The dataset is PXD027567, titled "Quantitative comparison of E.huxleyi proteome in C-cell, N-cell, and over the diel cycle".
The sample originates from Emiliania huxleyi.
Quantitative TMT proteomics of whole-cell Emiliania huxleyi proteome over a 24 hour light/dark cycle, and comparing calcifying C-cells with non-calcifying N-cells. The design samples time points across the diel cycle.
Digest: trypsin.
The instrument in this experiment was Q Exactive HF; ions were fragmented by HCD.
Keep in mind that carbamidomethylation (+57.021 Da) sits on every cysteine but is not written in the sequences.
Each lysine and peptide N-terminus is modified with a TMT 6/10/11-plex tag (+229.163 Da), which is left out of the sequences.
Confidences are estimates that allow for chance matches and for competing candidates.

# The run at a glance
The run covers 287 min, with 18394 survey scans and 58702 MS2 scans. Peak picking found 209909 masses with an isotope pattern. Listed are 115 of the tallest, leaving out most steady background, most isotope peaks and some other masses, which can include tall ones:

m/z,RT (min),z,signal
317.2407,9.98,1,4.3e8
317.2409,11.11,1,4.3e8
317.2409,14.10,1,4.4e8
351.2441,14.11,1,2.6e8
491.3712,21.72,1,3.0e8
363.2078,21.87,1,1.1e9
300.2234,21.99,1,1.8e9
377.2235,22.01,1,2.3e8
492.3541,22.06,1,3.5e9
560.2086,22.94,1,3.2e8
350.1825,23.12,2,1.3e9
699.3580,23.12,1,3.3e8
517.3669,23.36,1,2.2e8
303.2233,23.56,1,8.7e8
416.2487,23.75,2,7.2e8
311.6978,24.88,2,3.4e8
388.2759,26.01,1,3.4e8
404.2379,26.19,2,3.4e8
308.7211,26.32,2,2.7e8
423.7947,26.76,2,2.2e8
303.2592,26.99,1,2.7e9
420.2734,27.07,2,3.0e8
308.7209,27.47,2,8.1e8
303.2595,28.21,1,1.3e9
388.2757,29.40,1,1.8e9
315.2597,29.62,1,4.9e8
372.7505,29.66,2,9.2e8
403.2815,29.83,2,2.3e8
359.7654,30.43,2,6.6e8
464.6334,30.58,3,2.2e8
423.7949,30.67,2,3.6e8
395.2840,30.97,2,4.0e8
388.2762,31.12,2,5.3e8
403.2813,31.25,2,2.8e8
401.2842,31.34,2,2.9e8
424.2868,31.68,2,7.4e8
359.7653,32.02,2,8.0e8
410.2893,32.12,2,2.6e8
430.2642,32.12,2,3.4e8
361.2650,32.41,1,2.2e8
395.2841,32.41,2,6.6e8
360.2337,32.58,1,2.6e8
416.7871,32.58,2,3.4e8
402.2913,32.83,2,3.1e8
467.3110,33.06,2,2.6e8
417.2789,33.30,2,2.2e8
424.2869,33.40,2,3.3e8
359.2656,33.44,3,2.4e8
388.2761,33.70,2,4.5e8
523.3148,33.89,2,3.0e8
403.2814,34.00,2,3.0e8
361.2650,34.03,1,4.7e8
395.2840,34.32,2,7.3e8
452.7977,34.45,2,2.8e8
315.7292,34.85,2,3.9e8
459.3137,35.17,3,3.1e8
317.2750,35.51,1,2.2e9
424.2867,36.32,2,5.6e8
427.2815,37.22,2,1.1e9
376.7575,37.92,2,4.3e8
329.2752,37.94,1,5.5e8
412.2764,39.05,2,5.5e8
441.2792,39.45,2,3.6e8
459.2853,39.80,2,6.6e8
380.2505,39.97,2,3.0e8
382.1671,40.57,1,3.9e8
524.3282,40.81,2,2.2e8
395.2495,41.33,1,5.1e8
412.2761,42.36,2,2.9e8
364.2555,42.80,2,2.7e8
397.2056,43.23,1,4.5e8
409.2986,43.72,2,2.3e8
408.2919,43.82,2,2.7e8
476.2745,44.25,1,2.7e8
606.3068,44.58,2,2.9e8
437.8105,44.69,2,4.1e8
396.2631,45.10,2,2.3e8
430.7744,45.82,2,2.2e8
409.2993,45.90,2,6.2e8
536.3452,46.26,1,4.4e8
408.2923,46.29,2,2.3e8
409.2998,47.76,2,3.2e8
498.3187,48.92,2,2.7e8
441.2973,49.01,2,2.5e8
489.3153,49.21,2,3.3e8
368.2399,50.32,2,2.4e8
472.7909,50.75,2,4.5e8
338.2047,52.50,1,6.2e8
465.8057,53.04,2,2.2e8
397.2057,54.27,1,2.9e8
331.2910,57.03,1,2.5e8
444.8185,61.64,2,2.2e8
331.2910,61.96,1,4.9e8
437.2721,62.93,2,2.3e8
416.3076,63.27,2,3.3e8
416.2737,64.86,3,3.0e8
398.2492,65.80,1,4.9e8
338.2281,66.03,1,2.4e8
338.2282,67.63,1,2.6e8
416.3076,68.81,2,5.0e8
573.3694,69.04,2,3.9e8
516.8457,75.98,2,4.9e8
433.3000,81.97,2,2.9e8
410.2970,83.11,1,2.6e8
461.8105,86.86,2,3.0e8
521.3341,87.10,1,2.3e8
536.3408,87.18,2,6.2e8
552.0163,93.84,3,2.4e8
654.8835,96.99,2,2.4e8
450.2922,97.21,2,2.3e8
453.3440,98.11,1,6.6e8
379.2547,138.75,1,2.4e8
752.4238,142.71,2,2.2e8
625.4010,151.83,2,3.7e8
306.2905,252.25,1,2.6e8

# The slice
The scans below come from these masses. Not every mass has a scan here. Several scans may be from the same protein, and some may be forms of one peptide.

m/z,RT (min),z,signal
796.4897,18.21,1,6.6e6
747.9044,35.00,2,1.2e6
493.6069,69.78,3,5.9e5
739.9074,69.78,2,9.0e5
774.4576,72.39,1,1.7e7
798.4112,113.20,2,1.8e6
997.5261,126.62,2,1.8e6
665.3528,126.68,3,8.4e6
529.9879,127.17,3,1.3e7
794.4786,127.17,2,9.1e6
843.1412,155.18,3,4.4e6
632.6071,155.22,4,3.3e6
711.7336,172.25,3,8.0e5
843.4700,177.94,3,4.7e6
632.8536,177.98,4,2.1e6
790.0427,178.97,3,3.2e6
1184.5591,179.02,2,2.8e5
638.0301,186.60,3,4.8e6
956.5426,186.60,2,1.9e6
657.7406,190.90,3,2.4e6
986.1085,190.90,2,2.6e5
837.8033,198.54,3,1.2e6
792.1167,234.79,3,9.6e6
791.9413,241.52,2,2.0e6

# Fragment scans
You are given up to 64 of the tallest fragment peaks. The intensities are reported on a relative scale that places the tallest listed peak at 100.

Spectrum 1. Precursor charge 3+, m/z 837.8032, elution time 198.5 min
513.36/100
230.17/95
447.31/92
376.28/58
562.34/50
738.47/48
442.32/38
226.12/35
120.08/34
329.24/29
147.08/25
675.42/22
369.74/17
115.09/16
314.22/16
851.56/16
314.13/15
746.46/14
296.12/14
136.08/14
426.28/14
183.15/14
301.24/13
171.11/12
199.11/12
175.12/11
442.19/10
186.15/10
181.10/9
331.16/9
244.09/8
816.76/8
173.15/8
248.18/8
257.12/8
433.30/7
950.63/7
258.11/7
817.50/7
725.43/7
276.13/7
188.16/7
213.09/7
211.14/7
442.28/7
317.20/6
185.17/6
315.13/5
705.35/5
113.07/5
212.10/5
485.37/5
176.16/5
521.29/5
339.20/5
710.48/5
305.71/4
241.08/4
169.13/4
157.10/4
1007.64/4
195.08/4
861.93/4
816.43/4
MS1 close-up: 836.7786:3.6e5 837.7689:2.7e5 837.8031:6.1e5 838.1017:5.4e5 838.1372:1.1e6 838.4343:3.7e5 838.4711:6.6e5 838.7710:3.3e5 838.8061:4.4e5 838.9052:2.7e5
Peak assignments: 376.28: y1, 447.31: y2, 562.34: y3, 675.42: y4, 746.46: y5, 817.50: y6, 329.24: b1, 442.32: b2, 513.36: b3, 738.47: b5, 851.56: b6, 950.63: b7, 1007.64: b8, 301.24: a1, 485.37: a3, 710.48: a5, 157.10: internal VG, 171.11: internal PT-CO, 181.10: internal PT-H2O, 199.11: internal PT, 213.09: internal DP, 226.12: internal PQ, 244.09: internal DQ, 296.12: internal DPT-H2O, 314.13: internal DPT, 315.13: internal DQA, 339.20: internal PQL, 442.19: internal PTDQ, 230.17: tag ion
Peptide: VLAPQLVGMDPTDQAAIDAK
P(correct): 0.99
Runners-up: n/a
Protein: phosphopyruvate hydratase (EMIHUDRAFT_465926, R1D5G4)

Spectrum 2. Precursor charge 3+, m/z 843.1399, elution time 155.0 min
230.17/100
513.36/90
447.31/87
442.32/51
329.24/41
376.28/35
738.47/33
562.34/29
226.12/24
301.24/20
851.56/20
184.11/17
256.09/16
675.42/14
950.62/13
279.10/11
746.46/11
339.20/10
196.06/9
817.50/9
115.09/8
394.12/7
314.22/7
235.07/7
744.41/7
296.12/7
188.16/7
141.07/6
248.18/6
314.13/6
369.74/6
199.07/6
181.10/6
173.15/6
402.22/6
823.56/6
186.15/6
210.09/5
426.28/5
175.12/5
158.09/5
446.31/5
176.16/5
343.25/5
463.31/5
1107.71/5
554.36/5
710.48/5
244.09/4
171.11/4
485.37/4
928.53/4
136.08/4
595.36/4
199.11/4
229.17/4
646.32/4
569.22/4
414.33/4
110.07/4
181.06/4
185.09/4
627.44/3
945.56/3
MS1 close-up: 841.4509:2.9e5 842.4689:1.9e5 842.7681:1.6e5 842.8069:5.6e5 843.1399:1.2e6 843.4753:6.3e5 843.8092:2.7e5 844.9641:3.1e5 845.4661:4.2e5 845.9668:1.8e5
Compared with scan 1, this peptide measures about 16.01 Da heavier. Shared peaks include scan 1's b6, b7, y1, y2, y3, y4, y5 and y6.
Peak assignments: 376.28: y1, 447.31: y2, 562.34: y3, 675.42: y4, 746.46: y5, 817.50: y6, 945.56: y7, 329.24: b1, 442.32: b2, 513.36: b3, 738.47: b5, 851.56: b6, 950.62: b7, 928.53: y7-NH3, 301.24: a1, 414.33: a2, 485.37: a3, 710.48: a5, 823.56: a6, 171.11: internal PT-CO, 181.10: internal PT-H2O, 199.11: internal PT, 226.12: internal PQ, 244.09: internal DQ, 296.12: internal DPT-H2O, 314.13: internal DPT, 339.20: internal PQL, 230.17: tag ion
Peptide: VLAPQLVGM(+15.99)DPTDQAAIDAK
P(correct): 0.90
Runners-up: n/a
Protein: phosphopyruvate hydratase (EMIHUDRAFT_465926, R1D5G4)

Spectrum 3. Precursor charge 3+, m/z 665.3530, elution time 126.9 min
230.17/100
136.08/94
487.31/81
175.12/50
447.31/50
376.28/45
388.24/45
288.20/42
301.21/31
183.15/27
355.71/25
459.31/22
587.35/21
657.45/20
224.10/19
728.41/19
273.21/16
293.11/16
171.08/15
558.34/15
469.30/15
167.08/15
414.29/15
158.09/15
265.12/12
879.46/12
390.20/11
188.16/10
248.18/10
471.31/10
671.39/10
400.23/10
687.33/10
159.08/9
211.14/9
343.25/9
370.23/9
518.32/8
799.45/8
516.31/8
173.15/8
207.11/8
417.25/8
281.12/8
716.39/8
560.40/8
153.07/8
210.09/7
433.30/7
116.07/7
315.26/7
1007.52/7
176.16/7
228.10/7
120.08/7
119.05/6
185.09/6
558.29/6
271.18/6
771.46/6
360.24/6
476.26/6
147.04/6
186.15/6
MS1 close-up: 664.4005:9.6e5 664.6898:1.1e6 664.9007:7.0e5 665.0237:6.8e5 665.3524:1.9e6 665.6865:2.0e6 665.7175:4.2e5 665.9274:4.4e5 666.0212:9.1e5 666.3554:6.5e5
Peak assignments: 175.12: y1, 288.20: y2, 417.25: y3, 516.31: y4, 587.35: y5, 716.39: y6, 879.46: y7, 1007.52: y9, 301.21: b1, 388.24: b2, 487.31: b3, 671.39: b5, 728.41: b6, 799.45: b7, 158.09: y1-NH3, 271.18: y2-NH3, 370.23: b2-H2O, 469.30: b3-H2O, 273.21: a1, 360.24: a2, 459.31: a3, 771.46: a7, 159.08: internal AS, 167.08: internal PS-H2O, 185.09: internal PS, 265.12: internal YE-CO, 293.11: internal YE, 136.08: Imm-Y, 230.17: tag ion
Peptide: ASVPSGASTGAYEAVELR
P(correct): 0.99
Runners-up: n/a
Protein: phosphopyruvate hydratase (EMIHUDRAFT_465926, R1D5G4)

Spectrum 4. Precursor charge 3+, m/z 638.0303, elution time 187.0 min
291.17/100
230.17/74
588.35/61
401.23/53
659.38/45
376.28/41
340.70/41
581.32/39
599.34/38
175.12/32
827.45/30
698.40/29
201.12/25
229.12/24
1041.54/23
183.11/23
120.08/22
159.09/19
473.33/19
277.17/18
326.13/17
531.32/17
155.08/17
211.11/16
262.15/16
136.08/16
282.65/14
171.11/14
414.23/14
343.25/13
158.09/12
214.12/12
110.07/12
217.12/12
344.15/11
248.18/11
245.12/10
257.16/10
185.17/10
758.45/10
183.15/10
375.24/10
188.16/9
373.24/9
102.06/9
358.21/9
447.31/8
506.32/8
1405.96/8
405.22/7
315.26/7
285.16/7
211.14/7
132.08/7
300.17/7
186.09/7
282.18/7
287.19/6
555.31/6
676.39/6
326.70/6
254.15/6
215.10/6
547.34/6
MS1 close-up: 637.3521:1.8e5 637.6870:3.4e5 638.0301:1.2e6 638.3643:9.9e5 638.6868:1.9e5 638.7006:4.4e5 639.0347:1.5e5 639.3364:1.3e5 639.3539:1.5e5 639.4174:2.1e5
Peak assignments: 175.12: y1, 262.15: y2, 375.24: y3, 531.32: y5, 588.35: y6, 659.38: y7, 758.45: y8, 287.19: b1, 401.23: b2, 599.34: b4, 698.40: b5, 827.45: b6, 1041.54: b8, 158.09: y1-NH3, 245.12: y2-NH3, 358.21: y3-NH3, 257.16: y5-H2O^2, 581.32: b4-H2O, 373.24: a2, 186.09: internal AGG, 214.12: internal GGV, 285.16: internal VAGG, 326.13: internal EVD-H2O, 344.15: internal EVD, 102.06: Imm-E, 230.17: tag ion
Peptide: GNPTVEVDLVAGGVLSR
P(correct): 0.99
Runners-up: n/a
Protein: phosphopyruvate hydratase (EMIHUDRAFT_465926, R1D5G4)

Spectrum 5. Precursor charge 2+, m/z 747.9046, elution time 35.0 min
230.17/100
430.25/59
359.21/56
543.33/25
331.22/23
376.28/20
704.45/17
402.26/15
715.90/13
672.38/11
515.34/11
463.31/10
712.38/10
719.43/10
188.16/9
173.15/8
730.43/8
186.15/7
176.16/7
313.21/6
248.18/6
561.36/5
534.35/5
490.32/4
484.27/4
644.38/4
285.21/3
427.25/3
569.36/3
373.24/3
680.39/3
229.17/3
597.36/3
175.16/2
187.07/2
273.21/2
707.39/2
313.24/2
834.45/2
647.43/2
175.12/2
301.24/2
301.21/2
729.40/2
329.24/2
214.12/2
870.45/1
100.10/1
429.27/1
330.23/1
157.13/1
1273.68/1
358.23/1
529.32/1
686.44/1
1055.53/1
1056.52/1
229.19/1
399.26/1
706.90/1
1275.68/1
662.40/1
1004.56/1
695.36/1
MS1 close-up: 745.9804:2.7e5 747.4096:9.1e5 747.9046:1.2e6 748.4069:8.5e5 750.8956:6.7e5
Peak assignments: 376.28: y1, 490.32: y2, 561.36: y3, 662.40: y4, 719.43: y5, 834.45: y6, 1004.56: y8, 427.25: b2-CH4SO, 484.27: b3-CH4SO, 597.36: b4-CH4SO, 712.38: b5-CH4SO, 870.45: b7-CH4SO, 1055.53: b9-CH4SO, 715.90: prec-CH4SO^2, 230.17: tag ion
Peptide: M(+15.99)NGLDGTANK
P(correct): 0.90
Runners-up: n/a
Protein: phosphopyruvate hydratase (EMIHUDRAFT_465926, R1D5G4)

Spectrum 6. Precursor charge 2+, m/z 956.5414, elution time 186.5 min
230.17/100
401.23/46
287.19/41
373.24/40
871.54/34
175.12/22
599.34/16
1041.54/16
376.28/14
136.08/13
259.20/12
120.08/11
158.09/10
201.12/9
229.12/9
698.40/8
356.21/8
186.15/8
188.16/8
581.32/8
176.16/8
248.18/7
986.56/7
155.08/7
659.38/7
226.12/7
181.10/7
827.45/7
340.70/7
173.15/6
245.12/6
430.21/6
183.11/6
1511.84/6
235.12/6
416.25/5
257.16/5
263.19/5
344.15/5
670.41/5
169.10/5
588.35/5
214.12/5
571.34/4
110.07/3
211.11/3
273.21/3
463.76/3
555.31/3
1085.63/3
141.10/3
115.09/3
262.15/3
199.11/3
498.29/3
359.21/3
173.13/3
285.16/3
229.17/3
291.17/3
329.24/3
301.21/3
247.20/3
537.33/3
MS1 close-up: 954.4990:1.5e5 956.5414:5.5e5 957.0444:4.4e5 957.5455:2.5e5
Same neutral mass as scan 4, in a different charge state and at about the same time. The peaks in common include scan 4's b4, b5, b6, b8, y1, y2, y6 and y7.
Peak assignments: 175.12: y1, 262.15: y2, 588.35: y6, 659.38: y7, 871.54: y9, 986.56: y10, 1085.63: y11, 1511.84: y15, 287.19: b1, 401.23: b2, 498.29: b3, 599.34: b4, 698.40: b5, 827.45: b6, 1041.54: b8, 158.09: y1-NH3, 245.12: y2-NH3, 581.32: b4-H2O, 259.20: a1, 373.24: a2, 571.34: a4, 670.41: a5, 173.13: internal TV-CO, 181.10: internal PT-H2O, 183.11: internal TV-H2O, 199.11: internal PT, 201.12: internal TV, 211.11: internal VE-H2O, 214.12: internal GGV, 229.12: internal VE, 285.16: internal VAGG, 344.15: internal EVD, 230.17: tag ion
Peptide: GNPTVEVDLVAGGVLSR
P(correct): 0.99
Runners-up: n/a
Protein: phosphopyruvate hydratase (EMIHUDRAFT_465926, R1D5G4)

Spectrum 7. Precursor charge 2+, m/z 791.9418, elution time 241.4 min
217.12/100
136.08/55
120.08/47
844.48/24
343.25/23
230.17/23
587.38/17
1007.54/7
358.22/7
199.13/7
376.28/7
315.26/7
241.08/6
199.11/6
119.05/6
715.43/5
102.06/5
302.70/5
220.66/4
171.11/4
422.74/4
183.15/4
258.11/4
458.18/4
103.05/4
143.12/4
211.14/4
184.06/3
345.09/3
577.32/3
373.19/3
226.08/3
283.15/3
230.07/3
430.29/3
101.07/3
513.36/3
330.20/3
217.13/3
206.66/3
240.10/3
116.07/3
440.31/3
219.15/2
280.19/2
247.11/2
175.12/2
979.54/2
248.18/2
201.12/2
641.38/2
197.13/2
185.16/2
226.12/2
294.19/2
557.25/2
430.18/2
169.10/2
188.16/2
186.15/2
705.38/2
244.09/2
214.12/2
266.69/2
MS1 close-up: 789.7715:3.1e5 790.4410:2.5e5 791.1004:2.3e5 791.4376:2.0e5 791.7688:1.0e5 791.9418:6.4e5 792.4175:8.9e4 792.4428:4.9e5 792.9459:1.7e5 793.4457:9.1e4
Peak assignments: 217.12: y2, 330.20: y3, 343.25: b1, 440.31: b2, 587.38: b3, 715.43: b4, 844.48: b5, 1007.54: b6, 102.06: y1-H2O, 199.11: y2-H2O, 315.26: a1, 979.54: a6, 183.15: internal IP-CO, 211.14: internal IP, 240.10: internal QE-H2O, 258.11: internal QE, 373.19: internal PFQ, 101.07: Imm-Q, 120.08: Imm-F, 136.08: Imm-Y, 230.17: tag ion
Peptide: LPFQEYFVIPT
P(correct): 0.99
Runners-up: n/a
Protein: phosphopyruvate hydratase (EMIHUDRAFT_465926, R1D5G4)

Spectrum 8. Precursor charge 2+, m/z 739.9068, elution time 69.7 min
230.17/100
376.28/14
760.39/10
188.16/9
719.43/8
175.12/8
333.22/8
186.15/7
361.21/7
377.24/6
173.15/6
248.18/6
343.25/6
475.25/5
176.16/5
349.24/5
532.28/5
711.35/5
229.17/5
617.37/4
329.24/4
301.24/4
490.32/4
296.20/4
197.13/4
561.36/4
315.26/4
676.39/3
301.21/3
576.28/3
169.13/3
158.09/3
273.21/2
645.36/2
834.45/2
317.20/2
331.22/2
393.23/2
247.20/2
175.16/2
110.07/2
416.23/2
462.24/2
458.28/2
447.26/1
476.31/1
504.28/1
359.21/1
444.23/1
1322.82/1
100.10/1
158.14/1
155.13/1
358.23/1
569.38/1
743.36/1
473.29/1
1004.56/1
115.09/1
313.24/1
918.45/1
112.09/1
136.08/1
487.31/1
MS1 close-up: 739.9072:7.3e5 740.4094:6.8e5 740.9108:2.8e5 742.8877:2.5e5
Against scan 5, the neutral mass is about 16.00 Da lighter. Shared peaks include that scan's y1, y2, y3, y5, y6 and y8.
Peak assignments: 376.28: y1, 490.32: y2, 561.36: y3, 719.43: y5, 834.45: y6, 1004.56: y8, 361.21: b1, 475.25: b2, 532.28: b3, 645.36: b4, 760.39: b5, 918.45: b7, 473.29: y2-NH3, 743.36: b5-NH3, 333.22: a1, 447.26: a2, 504.28: a3, 617.37: a4, 230.17: tag ion
Peptide: MNGLDGTANK
P(correct): 0.99
Runners-up: n/a
Protein: phosphopyruvate hydratase (EMIHUDRAFT_465926, R1D5G4)

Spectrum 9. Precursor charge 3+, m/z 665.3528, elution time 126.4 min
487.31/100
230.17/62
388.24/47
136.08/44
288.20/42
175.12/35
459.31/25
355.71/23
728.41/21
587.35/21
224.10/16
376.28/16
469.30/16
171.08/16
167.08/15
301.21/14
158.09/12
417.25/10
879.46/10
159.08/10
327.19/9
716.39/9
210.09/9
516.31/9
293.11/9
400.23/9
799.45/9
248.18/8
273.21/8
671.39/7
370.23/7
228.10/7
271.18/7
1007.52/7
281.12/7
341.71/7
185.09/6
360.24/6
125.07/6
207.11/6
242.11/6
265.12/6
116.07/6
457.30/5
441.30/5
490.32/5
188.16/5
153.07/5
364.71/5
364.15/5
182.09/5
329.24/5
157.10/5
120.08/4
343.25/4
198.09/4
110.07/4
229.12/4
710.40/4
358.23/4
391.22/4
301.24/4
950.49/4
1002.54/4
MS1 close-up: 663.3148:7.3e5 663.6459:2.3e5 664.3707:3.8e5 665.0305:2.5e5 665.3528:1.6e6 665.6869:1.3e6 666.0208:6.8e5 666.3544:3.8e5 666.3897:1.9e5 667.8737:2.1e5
The same precursor as scan 3. The peaks in common include that scan's y1, y2, y3, y4, y5, y6, y7 and y9.
Peak assignments: 175.12: y1, 288.20: y2, 417.25: y3, 516.31: y4, 587.35: y5, 716.39: y6, 879.46: y7, 950.49: y8, 1007.52: y9, 301.21: b1, 388.24: b2, 487.31: b3, 671.39: b5, 728.41: b6, 799.45: b7, 158.09: y1-NH3, 271.18: y2-NH3, 370.23: b2-H2O, 469.30: b3-H2O, 710.40: b6-H2O, 273.21: a1, 360.24: a2, 459.31: a3, 157.10: internal PS-CO, 159.08: internal AS, 167.08: internal PS-H2O, 185.09: internal PS, 224.10: internal PSG-H2O, 229.12: internal VE, 242.11: internal PSG, 265.12: internal YE-CO, 293.11: internal YE, 364.15: internal AYE, 136.08: Imm-Y, 230.17: tag ion
Peptide: ASVPSGASTGAYEAVELR
P(correct): 0.99
Runners-up: n/a
Protein: phosphopyruvate hydratase (EMIHUDRAFT_465926, R1D5G4)

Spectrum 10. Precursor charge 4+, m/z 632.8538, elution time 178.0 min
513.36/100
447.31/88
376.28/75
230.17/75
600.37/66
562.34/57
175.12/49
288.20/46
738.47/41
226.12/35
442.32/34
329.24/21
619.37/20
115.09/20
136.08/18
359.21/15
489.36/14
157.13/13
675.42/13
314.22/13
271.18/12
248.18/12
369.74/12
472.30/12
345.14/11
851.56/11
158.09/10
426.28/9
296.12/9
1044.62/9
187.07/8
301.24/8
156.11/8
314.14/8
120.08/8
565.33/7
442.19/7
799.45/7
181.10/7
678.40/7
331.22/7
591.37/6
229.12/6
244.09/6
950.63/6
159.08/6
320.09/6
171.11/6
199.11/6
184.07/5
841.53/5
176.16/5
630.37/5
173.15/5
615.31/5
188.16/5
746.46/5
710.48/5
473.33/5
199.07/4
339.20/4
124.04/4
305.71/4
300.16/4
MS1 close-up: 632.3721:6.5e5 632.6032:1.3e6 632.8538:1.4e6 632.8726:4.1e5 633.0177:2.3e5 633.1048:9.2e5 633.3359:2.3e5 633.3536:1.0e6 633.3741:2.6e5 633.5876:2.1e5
Peak assignments: 376.28: y1, 447.31: y2, 562.34: y3, 675.42: y4, 746.46: y5, 329.24: b1, 442.32: b2, 513.36: b3, 738.47: b5, 851.56: b6, 950.63: b7, 301.24: a1, 710.48: a5, 159.08: internal DA-CO, 171.11: internal PT-CO, 181.10: internal PT-H2O, 187.07: internal DA, 199.11: internal PT, 226.12: internal PQ, 229.12: internal ID, 244.09: internal DQ, 296.12: internal DPT-H2O, 300.16: internal AID, 314.14: internal DPT, 320.09: internal GM(+15.99)D, 339.20: internal PQL, 345.14: internal TDQ, 442.19: internal PTDQ, 230.17: tag ion
Peptide: VLAPQLVGM(+15.99)DPTDQAAIDAK selected as M+1
P(correct): 0.98
Runners-up: n/a
Protein: phosphopyruvate hydratase (EMIHUDRAFT_465926, R1D5G4)

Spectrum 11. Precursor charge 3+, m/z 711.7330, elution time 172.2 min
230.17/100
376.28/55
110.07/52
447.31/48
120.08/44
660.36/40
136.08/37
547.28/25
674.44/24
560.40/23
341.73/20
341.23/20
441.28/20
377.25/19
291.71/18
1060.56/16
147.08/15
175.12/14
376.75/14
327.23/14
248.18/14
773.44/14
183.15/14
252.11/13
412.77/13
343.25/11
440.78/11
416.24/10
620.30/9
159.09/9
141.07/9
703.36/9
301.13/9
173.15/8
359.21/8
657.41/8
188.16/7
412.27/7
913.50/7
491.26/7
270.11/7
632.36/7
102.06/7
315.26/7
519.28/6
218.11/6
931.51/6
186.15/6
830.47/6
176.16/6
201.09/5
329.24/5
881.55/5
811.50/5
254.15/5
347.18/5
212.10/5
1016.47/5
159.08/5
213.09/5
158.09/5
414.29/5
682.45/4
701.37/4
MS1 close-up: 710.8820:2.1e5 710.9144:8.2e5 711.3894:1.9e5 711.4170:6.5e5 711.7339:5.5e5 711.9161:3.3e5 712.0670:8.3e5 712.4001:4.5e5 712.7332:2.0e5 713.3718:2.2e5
Peak assignments: 376.28: y1, 447.31: y2, 560.40: y3, 674.44: y4, 811.50: y5, 359.21: b1, 416.24: b2, 547.28: b3, 660.36: b4, 773.44: b5, 830.47: b6, 931.51: b7, 1060.56: b8, 657.41: y4-NH3, 913.50: b7-H2O, 519.28: a3, 632.36: a4, 141.07: internal GT-H2O, 159.08: internal GT, 252.11: internal HN, 301.13: internal YH, 102.06: Imm-E, 110.07: Imm-H, 136.08: Imm-Y, 230.17: tag ion
Peptide: EGMLIGTEVYHNLAK
P(correct): 0.99
Runners-up: n/a
Protein: phosphopyruvate hydratase (EMIHUDRAFT_465926, R1D5G4)

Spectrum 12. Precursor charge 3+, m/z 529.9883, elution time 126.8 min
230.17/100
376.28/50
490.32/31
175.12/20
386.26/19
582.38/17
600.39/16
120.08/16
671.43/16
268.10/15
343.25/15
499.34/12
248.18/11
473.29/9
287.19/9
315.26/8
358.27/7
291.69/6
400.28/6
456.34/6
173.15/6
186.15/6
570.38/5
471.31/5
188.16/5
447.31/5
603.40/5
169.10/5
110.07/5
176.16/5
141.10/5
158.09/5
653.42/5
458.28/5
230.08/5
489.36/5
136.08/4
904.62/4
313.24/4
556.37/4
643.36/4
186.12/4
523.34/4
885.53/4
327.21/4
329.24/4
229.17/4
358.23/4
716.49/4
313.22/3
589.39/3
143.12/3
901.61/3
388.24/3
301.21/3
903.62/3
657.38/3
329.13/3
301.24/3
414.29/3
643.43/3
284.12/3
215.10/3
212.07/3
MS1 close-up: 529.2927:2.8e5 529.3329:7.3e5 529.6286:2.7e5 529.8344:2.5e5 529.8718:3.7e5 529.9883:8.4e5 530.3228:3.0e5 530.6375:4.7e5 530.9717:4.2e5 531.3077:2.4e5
Peak assignments: 376.28: y1, 490.32: y2, 589.39: y3, 287.19: b1, 386.26: b2, 499.34: b3, 600.39: b4, 671.43: b5, 885.53: b7, 473.29: y2-NH3, 582.38: b4-H2O, 653.42: b5-H2O, 358.27: a2, 643.43: a5, 230.17: tag ion
Peptide: GVLTAVDNVNK
P(correct): 0.99
Runners-up: n/a
Protein: phosphopyruvate hydratase (EMIHUDRAFT_465926, R1D5G4)

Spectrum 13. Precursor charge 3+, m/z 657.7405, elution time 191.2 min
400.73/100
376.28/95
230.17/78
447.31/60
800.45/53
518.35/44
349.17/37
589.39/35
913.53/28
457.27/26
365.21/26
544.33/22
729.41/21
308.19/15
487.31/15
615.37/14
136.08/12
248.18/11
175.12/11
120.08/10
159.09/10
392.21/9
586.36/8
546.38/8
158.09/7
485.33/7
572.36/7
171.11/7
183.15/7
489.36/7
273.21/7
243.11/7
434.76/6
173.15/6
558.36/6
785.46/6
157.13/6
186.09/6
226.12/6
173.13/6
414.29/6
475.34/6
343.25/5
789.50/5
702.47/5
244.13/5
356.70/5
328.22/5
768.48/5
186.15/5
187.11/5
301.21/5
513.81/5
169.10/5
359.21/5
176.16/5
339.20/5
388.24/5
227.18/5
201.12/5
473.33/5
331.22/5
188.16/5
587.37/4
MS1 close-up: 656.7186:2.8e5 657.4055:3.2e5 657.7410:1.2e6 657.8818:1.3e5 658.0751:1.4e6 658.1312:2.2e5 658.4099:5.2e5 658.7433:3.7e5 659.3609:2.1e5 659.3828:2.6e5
Peak assignments: 376.28: y1, 447.31: y2, 518.35: y3, 589.39: y4, 702.47: y5, 789.50: y6, 388.24: b2, 487.31: b3, 544.33: b4, 615.37: b5, 729.41: b6, 800.45: b7, 913.53: b8, 572.36: y4-NH3, 587.37: a5, 158.09: internal AN-CO, 169.10: internal VS-H2O, 171.11: internal LG, 173.13: internal TV-CO, 186.09: internal AN, 187.11: internal VS, 201.12: internal TV, 226.12: internal GVS-H2O, 227.18: internal IL, 243.11: internal GAN, 244.13: internal GVS, 230.17: tag ion
Peptide: GTVGANAILGVSLAAAK
P(correct): 0.99
Runners-up: n/a
Protein: phosphopyruvate hydratase (EMIHUDRAFT_465926, R1D5G4)

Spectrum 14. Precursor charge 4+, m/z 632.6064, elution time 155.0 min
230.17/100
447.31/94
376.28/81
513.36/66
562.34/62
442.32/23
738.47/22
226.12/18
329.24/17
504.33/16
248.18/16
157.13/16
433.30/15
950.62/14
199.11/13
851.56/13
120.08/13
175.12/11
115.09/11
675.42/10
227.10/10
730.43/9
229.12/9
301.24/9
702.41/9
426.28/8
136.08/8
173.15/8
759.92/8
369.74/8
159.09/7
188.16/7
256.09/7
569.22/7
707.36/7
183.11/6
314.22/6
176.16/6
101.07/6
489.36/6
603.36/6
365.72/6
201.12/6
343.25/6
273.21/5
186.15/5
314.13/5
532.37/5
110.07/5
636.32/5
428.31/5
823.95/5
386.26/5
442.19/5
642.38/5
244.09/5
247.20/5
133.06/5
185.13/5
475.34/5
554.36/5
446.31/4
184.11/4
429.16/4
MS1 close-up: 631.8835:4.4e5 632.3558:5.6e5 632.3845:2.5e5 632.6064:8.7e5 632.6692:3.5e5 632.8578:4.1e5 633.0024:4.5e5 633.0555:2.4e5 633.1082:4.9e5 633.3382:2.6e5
Same neutral mass as scan 2, in a different charge state and at about the same time. The peaks in common include scan 2's b3, b5, b6, b7, y1, y2, y3 and y4.
Peak assignments: 376.28: y1, 447.31: y2, 562.34: y3, 675.42: y4, 329.24: b1, 442.32: b2, 513.36: b3, 738.47: b5, 851.56: b6, 950.62: b7, 301.24: a1, 157.13: internal LA-CO, 185.13: internal LA, 199.11: internal PT, 201.12: internal ID-CO, 226.12: internal PQ, 229.12: internal ID, 244.09: internal DQ, 314.13: internal DPT, 429.16: internal DPTD, 442.19: internal PTDQ, 101.07: Imm-Q, 230.17: tag ion
Peptide: VLAPQLVGM(+15.99)DPTDQAAIDAK
P(correct): 0.90
Runners-up: n/a
Protein: phosphopyruvate hydratase (EMIHUDRAFT_465926, R1D5G4)

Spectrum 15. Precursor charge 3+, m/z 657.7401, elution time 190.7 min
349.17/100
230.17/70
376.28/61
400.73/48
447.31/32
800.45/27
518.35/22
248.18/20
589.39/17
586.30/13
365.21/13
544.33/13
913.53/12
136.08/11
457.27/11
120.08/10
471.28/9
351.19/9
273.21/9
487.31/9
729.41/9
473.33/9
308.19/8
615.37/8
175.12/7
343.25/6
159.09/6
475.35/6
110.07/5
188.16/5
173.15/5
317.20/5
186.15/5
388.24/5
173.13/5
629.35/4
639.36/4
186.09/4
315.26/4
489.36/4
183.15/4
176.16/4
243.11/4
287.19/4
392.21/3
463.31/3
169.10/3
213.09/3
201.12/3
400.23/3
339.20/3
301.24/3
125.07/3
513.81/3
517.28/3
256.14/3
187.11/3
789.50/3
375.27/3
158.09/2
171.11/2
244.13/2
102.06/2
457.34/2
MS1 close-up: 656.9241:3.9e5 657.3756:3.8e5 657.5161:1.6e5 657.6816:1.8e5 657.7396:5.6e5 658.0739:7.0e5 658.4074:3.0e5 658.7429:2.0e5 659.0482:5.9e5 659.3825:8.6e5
The same precursor as scan 13. Shared peaks include that scan's b6, b7, b8, y1, y2, y3, y4 and y6.
Peak assignments: 376.28: y1, 447.31: y2, 518.35: y3, 589.39: y4, 789.50: y6, 287.19: b1, 388.24: b2, 487.31: b3, 544.33: b4, 615.37: b5, 729.41: b6, 800.45: b7, 913.53: b8, 243.11: internal GAN, 244.13: internal GVS, 230.17: tag ion
Peptide: GTVGANAILGVSLAAAK
P(correct): 0.99
Runners-up: n/a
Protein: phosphopyruvate hydratase (EMIHUDRAFT_465926, R1D5G4)

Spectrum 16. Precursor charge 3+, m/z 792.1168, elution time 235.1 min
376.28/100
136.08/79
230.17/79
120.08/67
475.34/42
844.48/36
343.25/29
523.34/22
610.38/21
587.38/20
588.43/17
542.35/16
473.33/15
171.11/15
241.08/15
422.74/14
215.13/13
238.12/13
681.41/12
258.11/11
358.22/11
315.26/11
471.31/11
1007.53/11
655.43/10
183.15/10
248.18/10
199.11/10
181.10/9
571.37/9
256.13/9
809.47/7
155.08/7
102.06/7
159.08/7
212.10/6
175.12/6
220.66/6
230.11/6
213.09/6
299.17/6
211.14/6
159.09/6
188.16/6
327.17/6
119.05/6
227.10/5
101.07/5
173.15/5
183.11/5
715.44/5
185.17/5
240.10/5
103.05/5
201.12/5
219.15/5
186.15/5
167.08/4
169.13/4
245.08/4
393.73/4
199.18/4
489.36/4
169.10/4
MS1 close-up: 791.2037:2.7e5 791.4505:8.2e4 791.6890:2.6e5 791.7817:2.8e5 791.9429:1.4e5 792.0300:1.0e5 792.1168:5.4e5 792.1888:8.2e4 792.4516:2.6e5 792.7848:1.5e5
Peak assignments: 376.28: y1, 523.34: y2, 610.38: y3, 681.41: y4, 809.47: y6, 343.25: b1, 587.38: b3, 715.44: b4, 844.48: b5, 1007.53: b6, 315.26: a1, 159.08: internal TG, 171.11: internal PT-CO, 181.10: internal PT-H2O, 183.15: internal IP-CO, 199.11: internal PT, 211.14: internal IP, 212.10: internal TGA-H2O, 230.11: internal TGA, 238.12: internal PTG-H2O, 240.10: internal QE-H2O, 256.13: internal PTG, 258.11: internal QE, 327.17: internal PTGA, 101.07: Imm-Q, 102.06: Imm-E, 120.08: Imm-F, 136.08: Imm-Y, 230.17: tag ion
Peptide: LPFQEYFVIPTGAASFK selected as M+1
P(correct): 0.99
Runners-up: n/a
Protein: phosphopyruvate hydratase (EMIHUDRAFT_465926, R1D5G4)

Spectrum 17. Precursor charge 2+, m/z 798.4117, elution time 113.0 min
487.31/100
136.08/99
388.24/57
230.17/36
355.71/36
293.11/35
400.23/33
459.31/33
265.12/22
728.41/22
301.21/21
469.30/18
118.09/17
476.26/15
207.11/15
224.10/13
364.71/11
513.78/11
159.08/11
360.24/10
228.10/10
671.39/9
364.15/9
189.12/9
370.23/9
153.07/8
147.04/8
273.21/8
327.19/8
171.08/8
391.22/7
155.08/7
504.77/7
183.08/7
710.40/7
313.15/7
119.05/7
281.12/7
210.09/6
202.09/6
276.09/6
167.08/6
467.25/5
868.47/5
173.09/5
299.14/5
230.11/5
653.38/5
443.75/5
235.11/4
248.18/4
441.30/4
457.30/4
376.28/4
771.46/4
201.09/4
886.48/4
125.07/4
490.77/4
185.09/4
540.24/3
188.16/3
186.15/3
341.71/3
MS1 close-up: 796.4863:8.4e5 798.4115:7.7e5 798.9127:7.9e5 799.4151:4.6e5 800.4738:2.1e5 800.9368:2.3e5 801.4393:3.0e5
Compared with scan 9, this peptide measures about 398.23 Da lighter. The peaks in common include scan 9's b1, b2, b3, b5 and b6. Shifted by that mass: scan 9's y4 to 118.09 (y1 here), y5 to 189.12 (y2 here).
Peak assignments: 118.09: y1, 189.12: y2, 301.21: b1, 388.24: b2, 487.31: b3, 671.39: b5, 728.41: b6, 886.48: b8, 370.23: b2-H2O, 469.30: b3-H2O, 653.38: b5-H2O, 710.40: b6-H2O, 868.47: b8-H2O, 273.21: a1, 360.24: a2, 459.31: a3, 159.08: internal AS, 167.08: internal PS-H2O, 173.09: internal EA-CO, 183.08: internal EA-H2O, 185.09: internal PS, 201.09: internal EA, 207.11: internal AY-CO, 230.11: internal TGA, 235.11: internal AY, 265.12: internal YE-CO, 293.11: internal YE, 313.15: internal PSGA, 364.15: internal AYE, 136.08: Imm-Y, 230.17: tag ion
Peptide: ASVPSGASTGAYEAV
P(correct): 0.99
Runners-up: n/a
Protein: phosphopyruvate hydratase (EMIHUDRAFT_465926, R1D5G4)

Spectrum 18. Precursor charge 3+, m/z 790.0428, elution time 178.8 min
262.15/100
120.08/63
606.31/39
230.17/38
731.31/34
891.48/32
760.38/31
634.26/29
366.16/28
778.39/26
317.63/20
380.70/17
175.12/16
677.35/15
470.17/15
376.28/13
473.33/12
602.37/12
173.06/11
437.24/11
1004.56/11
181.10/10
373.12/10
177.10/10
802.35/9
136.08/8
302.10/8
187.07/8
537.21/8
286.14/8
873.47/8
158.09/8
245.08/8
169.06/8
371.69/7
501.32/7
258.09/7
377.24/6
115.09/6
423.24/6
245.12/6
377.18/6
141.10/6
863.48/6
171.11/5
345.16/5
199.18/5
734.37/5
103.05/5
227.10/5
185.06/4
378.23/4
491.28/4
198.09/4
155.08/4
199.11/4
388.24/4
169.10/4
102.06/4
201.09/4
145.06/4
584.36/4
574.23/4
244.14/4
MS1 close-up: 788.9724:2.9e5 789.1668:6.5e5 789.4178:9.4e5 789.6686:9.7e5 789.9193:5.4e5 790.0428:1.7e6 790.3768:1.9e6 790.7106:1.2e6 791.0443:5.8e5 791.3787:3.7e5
Peak assignments: 175.12: y1, 262.15: y2, 377.18: y3, 537.21: y4, 634.26: y5, 317.63: y5^2, 731.31: y6, 366.16: y6^2, 802.35: y7, 377.24: b1, 491.28: b3, 606.31: b4, 677.35: b5, 778.39: b6, 891.48: b7, 1004.56: b8, 158.09: y1-NH3, 244.14: y2-H2O, 245.12: y2-NH3, 760.38: b6-H2O, 873.47: b7-H2O, 863.48: a7, 141.10: internal AP-CO, 145.06: internal GD-CO, 169.10: internal AP, 171.11: internal IG, 173.06: internal GD, 187.07: internal DA, 245.08: internal DE, 258.09: internal PC, 286.14: internal IGD, 302.10: internal GDE, 373.12: internal PCD, 470.17: internal PPCD, 102.06: Imm-E, 120.08: Imm-F, 230.17: tag ion
Peptide: FGGDATLIGDEGGFAPPCDSR
P(correct): 0.99
Runners-up: n/a
Protein: phosphopyruvate hydratase (EMIHUDRAFT_465926, R1D5G4)

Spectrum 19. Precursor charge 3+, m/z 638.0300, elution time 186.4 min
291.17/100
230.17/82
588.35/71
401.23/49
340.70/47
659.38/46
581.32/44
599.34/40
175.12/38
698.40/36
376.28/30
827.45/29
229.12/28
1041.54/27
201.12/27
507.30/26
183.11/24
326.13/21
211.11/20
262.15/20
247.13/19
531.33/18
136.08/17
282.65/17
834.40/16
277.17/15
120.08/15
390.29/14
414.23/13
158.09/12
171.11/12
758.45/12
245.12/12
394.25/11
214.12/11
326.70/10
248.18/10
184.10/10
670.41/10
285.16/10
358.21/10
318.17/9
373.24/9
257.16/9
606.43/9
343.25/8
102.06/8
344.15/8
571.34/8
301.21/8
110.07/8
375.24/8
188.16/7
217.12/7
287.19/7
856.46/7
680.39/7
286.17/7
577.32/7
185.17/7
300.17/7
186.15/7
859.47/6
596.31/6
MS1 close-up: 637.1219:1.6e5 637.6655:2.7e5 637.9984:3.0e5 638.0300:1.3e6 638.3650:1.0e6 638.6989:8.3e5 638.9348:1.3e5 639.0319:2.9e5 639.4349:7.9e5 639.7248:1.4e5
The same neutral mass as scan 6, at another charge and at about the same time. Shared peaks include that scan's b4, b5, b6, b8, y1, y2, y6 and y7.
Peak assignments: 175.12: y1, 262.15: y2, 375.24: y3, 531.33: y5, 588.35: y6, 659.38: y7, 758.45: y8, 287.19: b1, 401.23: b2, 599.34: b4, 698.40: b5, 827.45: b6, 1041.54: b8, 158.09: y1-NH3, 245.12: y2-NH3, 358.21: y3-NH3, 257.16: y5-H2O^2, 581.32: b4-H2O, 680.39: b5-H2O, 373.24: a2, 571.34: a4, 670.41: a5, 171.11: internal VA, 183.11: internal TV-H2O, 201.12: internal TV, 211.11: internal VE-H2O, 214.12: internal GGV, 229.12: internal VE, 285.16: internal VAGG, 326.13: internal EVD-H2O, 344.15: internal EVD, 102.06: Imm-E, 230.17: tag ion
Peptide: GNPTVEVDLVAGGVLSR
P(correct): 0.99
Runners-up: n/a
Protein: phosphopyruvate hydratase (EMIHUDRAFT_465926, R1D5G4)

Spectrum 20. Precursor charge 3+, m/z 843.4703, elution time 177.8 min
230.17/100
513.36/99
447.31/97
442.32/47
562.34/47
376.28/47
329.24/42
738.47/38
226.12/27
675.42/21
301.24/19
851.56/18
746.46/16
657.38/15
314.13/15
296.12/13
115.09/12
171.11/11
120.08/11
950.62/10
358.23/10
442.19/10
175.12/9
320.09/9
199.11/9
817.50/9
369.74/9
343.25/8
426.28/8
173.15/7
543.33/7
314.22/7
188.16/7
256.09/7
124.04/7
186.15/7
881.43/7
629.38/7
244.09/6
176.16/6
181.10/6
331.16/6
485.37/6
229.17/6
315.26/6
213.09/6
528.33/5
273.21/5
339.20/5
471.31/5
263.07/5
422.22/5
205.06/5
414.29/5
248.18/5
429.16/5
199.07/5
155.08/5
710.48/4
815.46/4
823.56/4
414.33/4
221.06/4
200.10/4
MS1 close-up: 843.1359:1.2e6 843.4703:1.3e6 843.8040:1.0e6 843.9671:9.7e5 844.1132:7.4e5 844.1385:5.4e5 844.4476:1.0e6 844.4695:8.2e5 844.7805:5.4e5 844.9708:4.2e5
Peak assignments: 376.28: y1, 447.31: y2, 562.34: y3, 675.42: y4, 746.46: y5, 817.50: y6, 329.24: b1, 442.32: b2, 513.36: b3, 738.47: b5, 851.56: b6, 950.62: b7, 301.24: a1, 414.33: a2, 485.37: a3, 710.48: a5, 823.56: a6, 171.11: internal PT-CO, 181.10: internal PT-H2O, 199.11: internal PT, 200.10: internal QA, 205.06: internal GM(+15.99), 213.09: internal DP, 226.12: internal PQ, 244.09: internal DQ, 263.07: internal M(+15.99)D, 296.12: internal DPT-H2O, 314.13: internal DPT, 320.09: internal GM(+15.99)D, 339.20: internal PQL, 429.16: internal DPTD, 442.19: internal PTDQ, 230.17: tag ion
Peptide: VLAPQLVGM(+15.99)DPTDQAAIDAK selected as M+1
P(correct): 0.98
Runners-up: n/a
Protein: phosphopyruvate hydratase (EMIHUDRAFT_465926, R1D5G4)

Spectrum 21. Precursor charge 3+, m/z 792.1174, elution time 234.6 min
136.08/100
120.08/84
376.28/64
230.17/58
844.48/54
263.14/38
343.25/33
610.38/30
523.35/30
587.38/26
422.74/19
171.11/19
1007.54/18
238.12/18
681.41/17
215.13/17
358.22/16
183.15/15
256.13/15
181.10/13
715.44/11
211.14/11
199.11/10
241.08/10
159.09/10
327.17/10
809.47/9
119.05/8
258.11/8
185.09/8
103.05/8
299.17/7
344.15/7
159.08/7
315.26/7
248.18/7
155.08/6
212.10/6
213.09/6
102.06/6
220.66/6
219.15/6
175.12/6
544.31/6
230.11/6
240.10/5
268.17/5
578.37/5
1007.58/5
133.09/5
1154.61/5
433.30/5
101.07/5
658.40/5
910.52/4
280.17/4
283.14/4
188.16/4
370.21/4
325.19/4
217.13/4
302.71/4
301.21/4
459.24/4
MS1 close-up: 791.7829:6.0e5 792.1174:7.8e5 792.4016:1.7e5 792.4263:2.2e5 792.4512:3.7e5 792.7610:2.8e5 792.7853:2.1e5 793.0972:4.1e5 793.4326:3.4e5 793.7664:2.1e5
Peak assignments: 376.28: y1, 523.35: y2, 610.38: y3, 681.41: y4, 809.47: y6, 910.52: y7, 1007.58: y8, 343.25: b1, 587.38: b3, 715.44: b4, 844.48: b5, 1007.54: b6, 1154.61: b7, 315.26: a1, 159.08: internal TG, 171.11: internal PT-CO, 181.10: internal PT-H2O, 183.15: internal IP-CO, 199.11: internal PT, 211.14: internal IP, 212.10: internal TGA-H2O, 230.11: internal TGA, 238.12: internal PTG-H2O, 240.10: internal QE-H2O, 256.13: internal PTG, 258.11: internal QE, 327.17: internal PTGA, 101.07: Imm-Q, 102.06: Imm-E, 120.08: Imm-F, 136.08: Imm-Y, 230.17: tag ion
Peptide: LPFQEYFVIPTGAASFK selected as M+1
P(correct): 0.99
Runners-up: n/a
Protein: phosphopyruvate hydratase (EMIHUDRAFT_465926, R1D5G4)

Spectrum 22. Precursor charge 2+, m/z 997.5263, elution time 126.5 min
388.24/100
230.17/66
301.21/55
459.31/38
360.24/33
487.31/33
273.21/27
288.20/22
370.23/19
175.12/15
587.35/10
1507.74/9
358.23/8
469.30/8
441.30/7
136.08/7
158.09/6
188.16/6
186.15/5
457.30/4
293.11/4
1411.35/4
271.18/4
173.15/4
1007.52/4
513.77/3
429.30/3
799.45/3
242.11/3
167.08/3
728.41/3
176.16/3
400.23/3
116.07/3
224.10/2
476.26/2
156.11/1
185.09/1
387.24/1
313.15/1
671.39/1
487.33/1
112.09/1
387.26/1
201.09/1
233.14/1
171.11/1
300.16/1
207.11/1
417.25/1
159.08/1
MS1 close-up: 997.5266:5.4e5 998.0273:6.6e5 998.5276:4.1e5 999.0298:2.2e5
The same neutral mass as scan 3, at another charge and at about the same time. Shared peaks include scan 3's b5, b6, b7, y1, y2, y3, y5 and y9.
Peak assignments: 175.12: y1, 288.20: y2, 417.25: y3, 587.35: y5, 1007.52: y9, 1507.74: y15, 301.21: b1, 388.24: b2, 487.31: b3, 671.39: b5, 728.41: b6, 799.45: b7, 158.09: y1-NH3, 271.18: y2-NH3, 370.23: b2-H2O, 469.30: b3-H2O, 273.21: a1, 360.24: a2, 459.31: a3, 159.08: internal AS, 167.08: internal PS-H2O, 171.11: internal AV, 185.09: internal PS, 201.09: internal EA, 224.10: internal PSG-H2O, 242.11: internal PSG, 293.11: internal YE, 300.16: internal EAV, 313.15: internal PSGA, 112.09: Imm-R-NH3, 136.08: Imm-Y, 230.17: tag ion
Peptide: ASVPSGASTGAYEAVELR
P(correct): 0.99
Runners-up: n/a
Protein: phosphopyruvate hydratase (EMIHUDRAFT_465926, R1D5G4)

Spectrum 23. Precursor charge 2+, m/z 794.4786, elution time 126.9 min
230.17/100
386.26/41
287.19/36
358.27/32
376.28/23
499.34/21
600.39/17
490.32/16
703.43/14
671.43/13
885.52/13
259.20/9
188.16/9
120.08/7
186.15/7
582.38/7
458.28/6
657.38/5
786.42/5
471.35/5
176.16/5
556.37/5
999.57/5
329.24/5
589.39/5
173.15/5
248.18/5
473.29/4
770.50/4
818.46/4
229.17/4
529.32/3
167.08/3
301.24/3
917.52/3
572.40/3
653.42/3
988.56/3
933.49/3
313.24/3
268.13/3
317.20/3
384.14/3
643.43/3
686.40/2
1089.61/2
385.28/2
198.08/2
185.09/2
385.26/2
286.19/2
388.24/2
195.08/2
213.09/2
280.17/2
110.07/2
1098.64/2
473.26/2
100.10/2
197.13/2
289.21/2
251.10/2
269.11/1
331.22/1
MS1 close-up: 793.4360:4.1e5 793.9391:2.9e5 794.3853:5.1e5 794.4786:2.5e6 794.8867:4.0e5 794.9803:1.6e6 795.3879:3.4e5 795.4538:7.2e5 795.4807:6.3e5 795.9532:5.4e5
Same neutral mass as scan 12, in a different charge state and at about the same time. The peaks in common include that scan's b2, b3, b4, b5, b7, y1, y2 and y3.
Peak assignments: 376.28: y1, 490.32: y2, 589.39: y3, 703.43: y4, 818.46: y5, 917.52: y6, 988.56: y7, 1089.61: y8, 287.19: b1, 386.26: b2, 499.34: b3, 600.39: b4, 671.43: b5, 770.50: b6, 885.52: b7, 999.57: b8, 1098.64: b9, 473.29: y2-NH3, 686.40: y4-NH3, 582.38: b4-H2O, 653.42: b5-H2O, 259.20: a1, 358.27: a2, 471.35: a3, 572.40: a4, 643.43: a5, 230.17: tag ion
Peptide: GVLTAVDNVNK
P(correct): 0.99
Runners-up: n/a
Protein: phosphopyruvate hydratase (EMIHUDRAFT_465926, R1D5G4)

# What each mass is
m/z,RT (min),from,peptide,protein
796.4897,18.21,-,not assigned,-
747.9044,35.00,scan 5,M(+15.99)NGLDGTANK,phosphopyruvate hydratase (R1D5G4)
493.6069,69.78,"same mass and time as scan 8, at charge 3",MNGLDGTANK,phosphopyruvate hydratase (R1D5G4)
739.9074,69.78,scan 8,MNGLDGTANK,phosphopyruvate hydratase (R1D5G4)
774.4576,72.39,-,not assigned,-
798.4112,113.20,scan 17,ASVPSGASTGAYEAV,phosphopyruvate hydratase (R1D5G4)
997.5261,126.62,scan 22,ASVPSGASTGAYEAVELR,phosphopyruvate hydratase (R1D5G4)
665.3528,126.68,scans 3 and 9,ASVPSGASTGAYEAVELR,phosphopyruvate hydratase (R1D5G4)
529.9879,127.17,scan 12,GVLTAVDNVNK,phosphopyruvate hydratase (R1D5G4)
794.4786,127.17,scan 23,GVLTAVDNVNK,phosphopyruvate hydratase (R1D5G4)
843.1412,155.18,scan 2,VLAPQLVGM(+15.99)DPTDQAAIDAK,phosphopyruvate hydratase (R1D5G4)
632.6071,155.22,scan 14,VLAPQLVGM(+15.99)DPTDQAAIDAK,phosphopyruvate hydratase (R1D5G4)
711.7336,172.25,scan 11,EGMLIGTEVYHNLAK,phosphopyruvate hydratase (R1D5G4)
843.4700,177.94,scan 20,VLAPQLVGM(+15.99)DPTDQAAIDAK selected as M+1,phosphopyruvate hydratase (R1D5G4)
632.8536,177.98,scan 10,VLAPQLVGM(+15.99)DPTDQAAIDAK selected as M+1,phosphopyruvate hydratase (R1D5G4)
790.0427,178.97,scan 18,FGGDATLIGDEGGFAPPCDSR,phosphopyruvate hydratase (R1D5G4)
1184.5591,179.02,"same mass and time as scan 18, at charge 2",FGGDATLIGDEGGFAPPCDSR,phosphopyruvate hydratase (R1D5G4)
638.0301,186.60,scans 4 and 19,GNPTVEVDLVAGGVLSR,phosphopyruvate hydratase (R1D5G4)
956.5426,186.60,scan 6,GNPTVEVDLVAGGVLSR,phosphopyruvate hydratase (R1D5G4)
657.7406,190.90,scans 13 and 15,GTVGANAILGVSLAAAK,phosphopyruvate hydratase (R1D5G4)
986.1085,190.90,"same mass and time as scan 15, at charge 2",GTVGANAILGVSLAAAK,phosphopyruvate hydratase (R1D5G4)
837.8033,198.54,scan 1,VLAPQLVGMDPTDQAAIDAK,phosphopyruvate hydratase (R1D5G4)
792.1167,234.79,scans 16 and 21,LPFQEYFVIPTGAASFK selected as M+1,phosphopyruvate hydratase (R1D5G4)
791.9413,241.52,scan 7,LPFQEYFVIPT,phosphopyruvate hydratase (R1D5G4)

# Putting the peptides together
- Scans 1, 2, 3, 4, 5, 6, 7, 8, 9, 10, 11, 12, 13, 14, 15, 16, 17, 18, 19, 20, 21, 22 and 23: 11 peptides of phosphopyruvate hydratase (EMIHUDRAFT_465926, R1D5G4). These scans cover residues 53-87, 97-154, 197-228 and 234-254 of its 476 residues.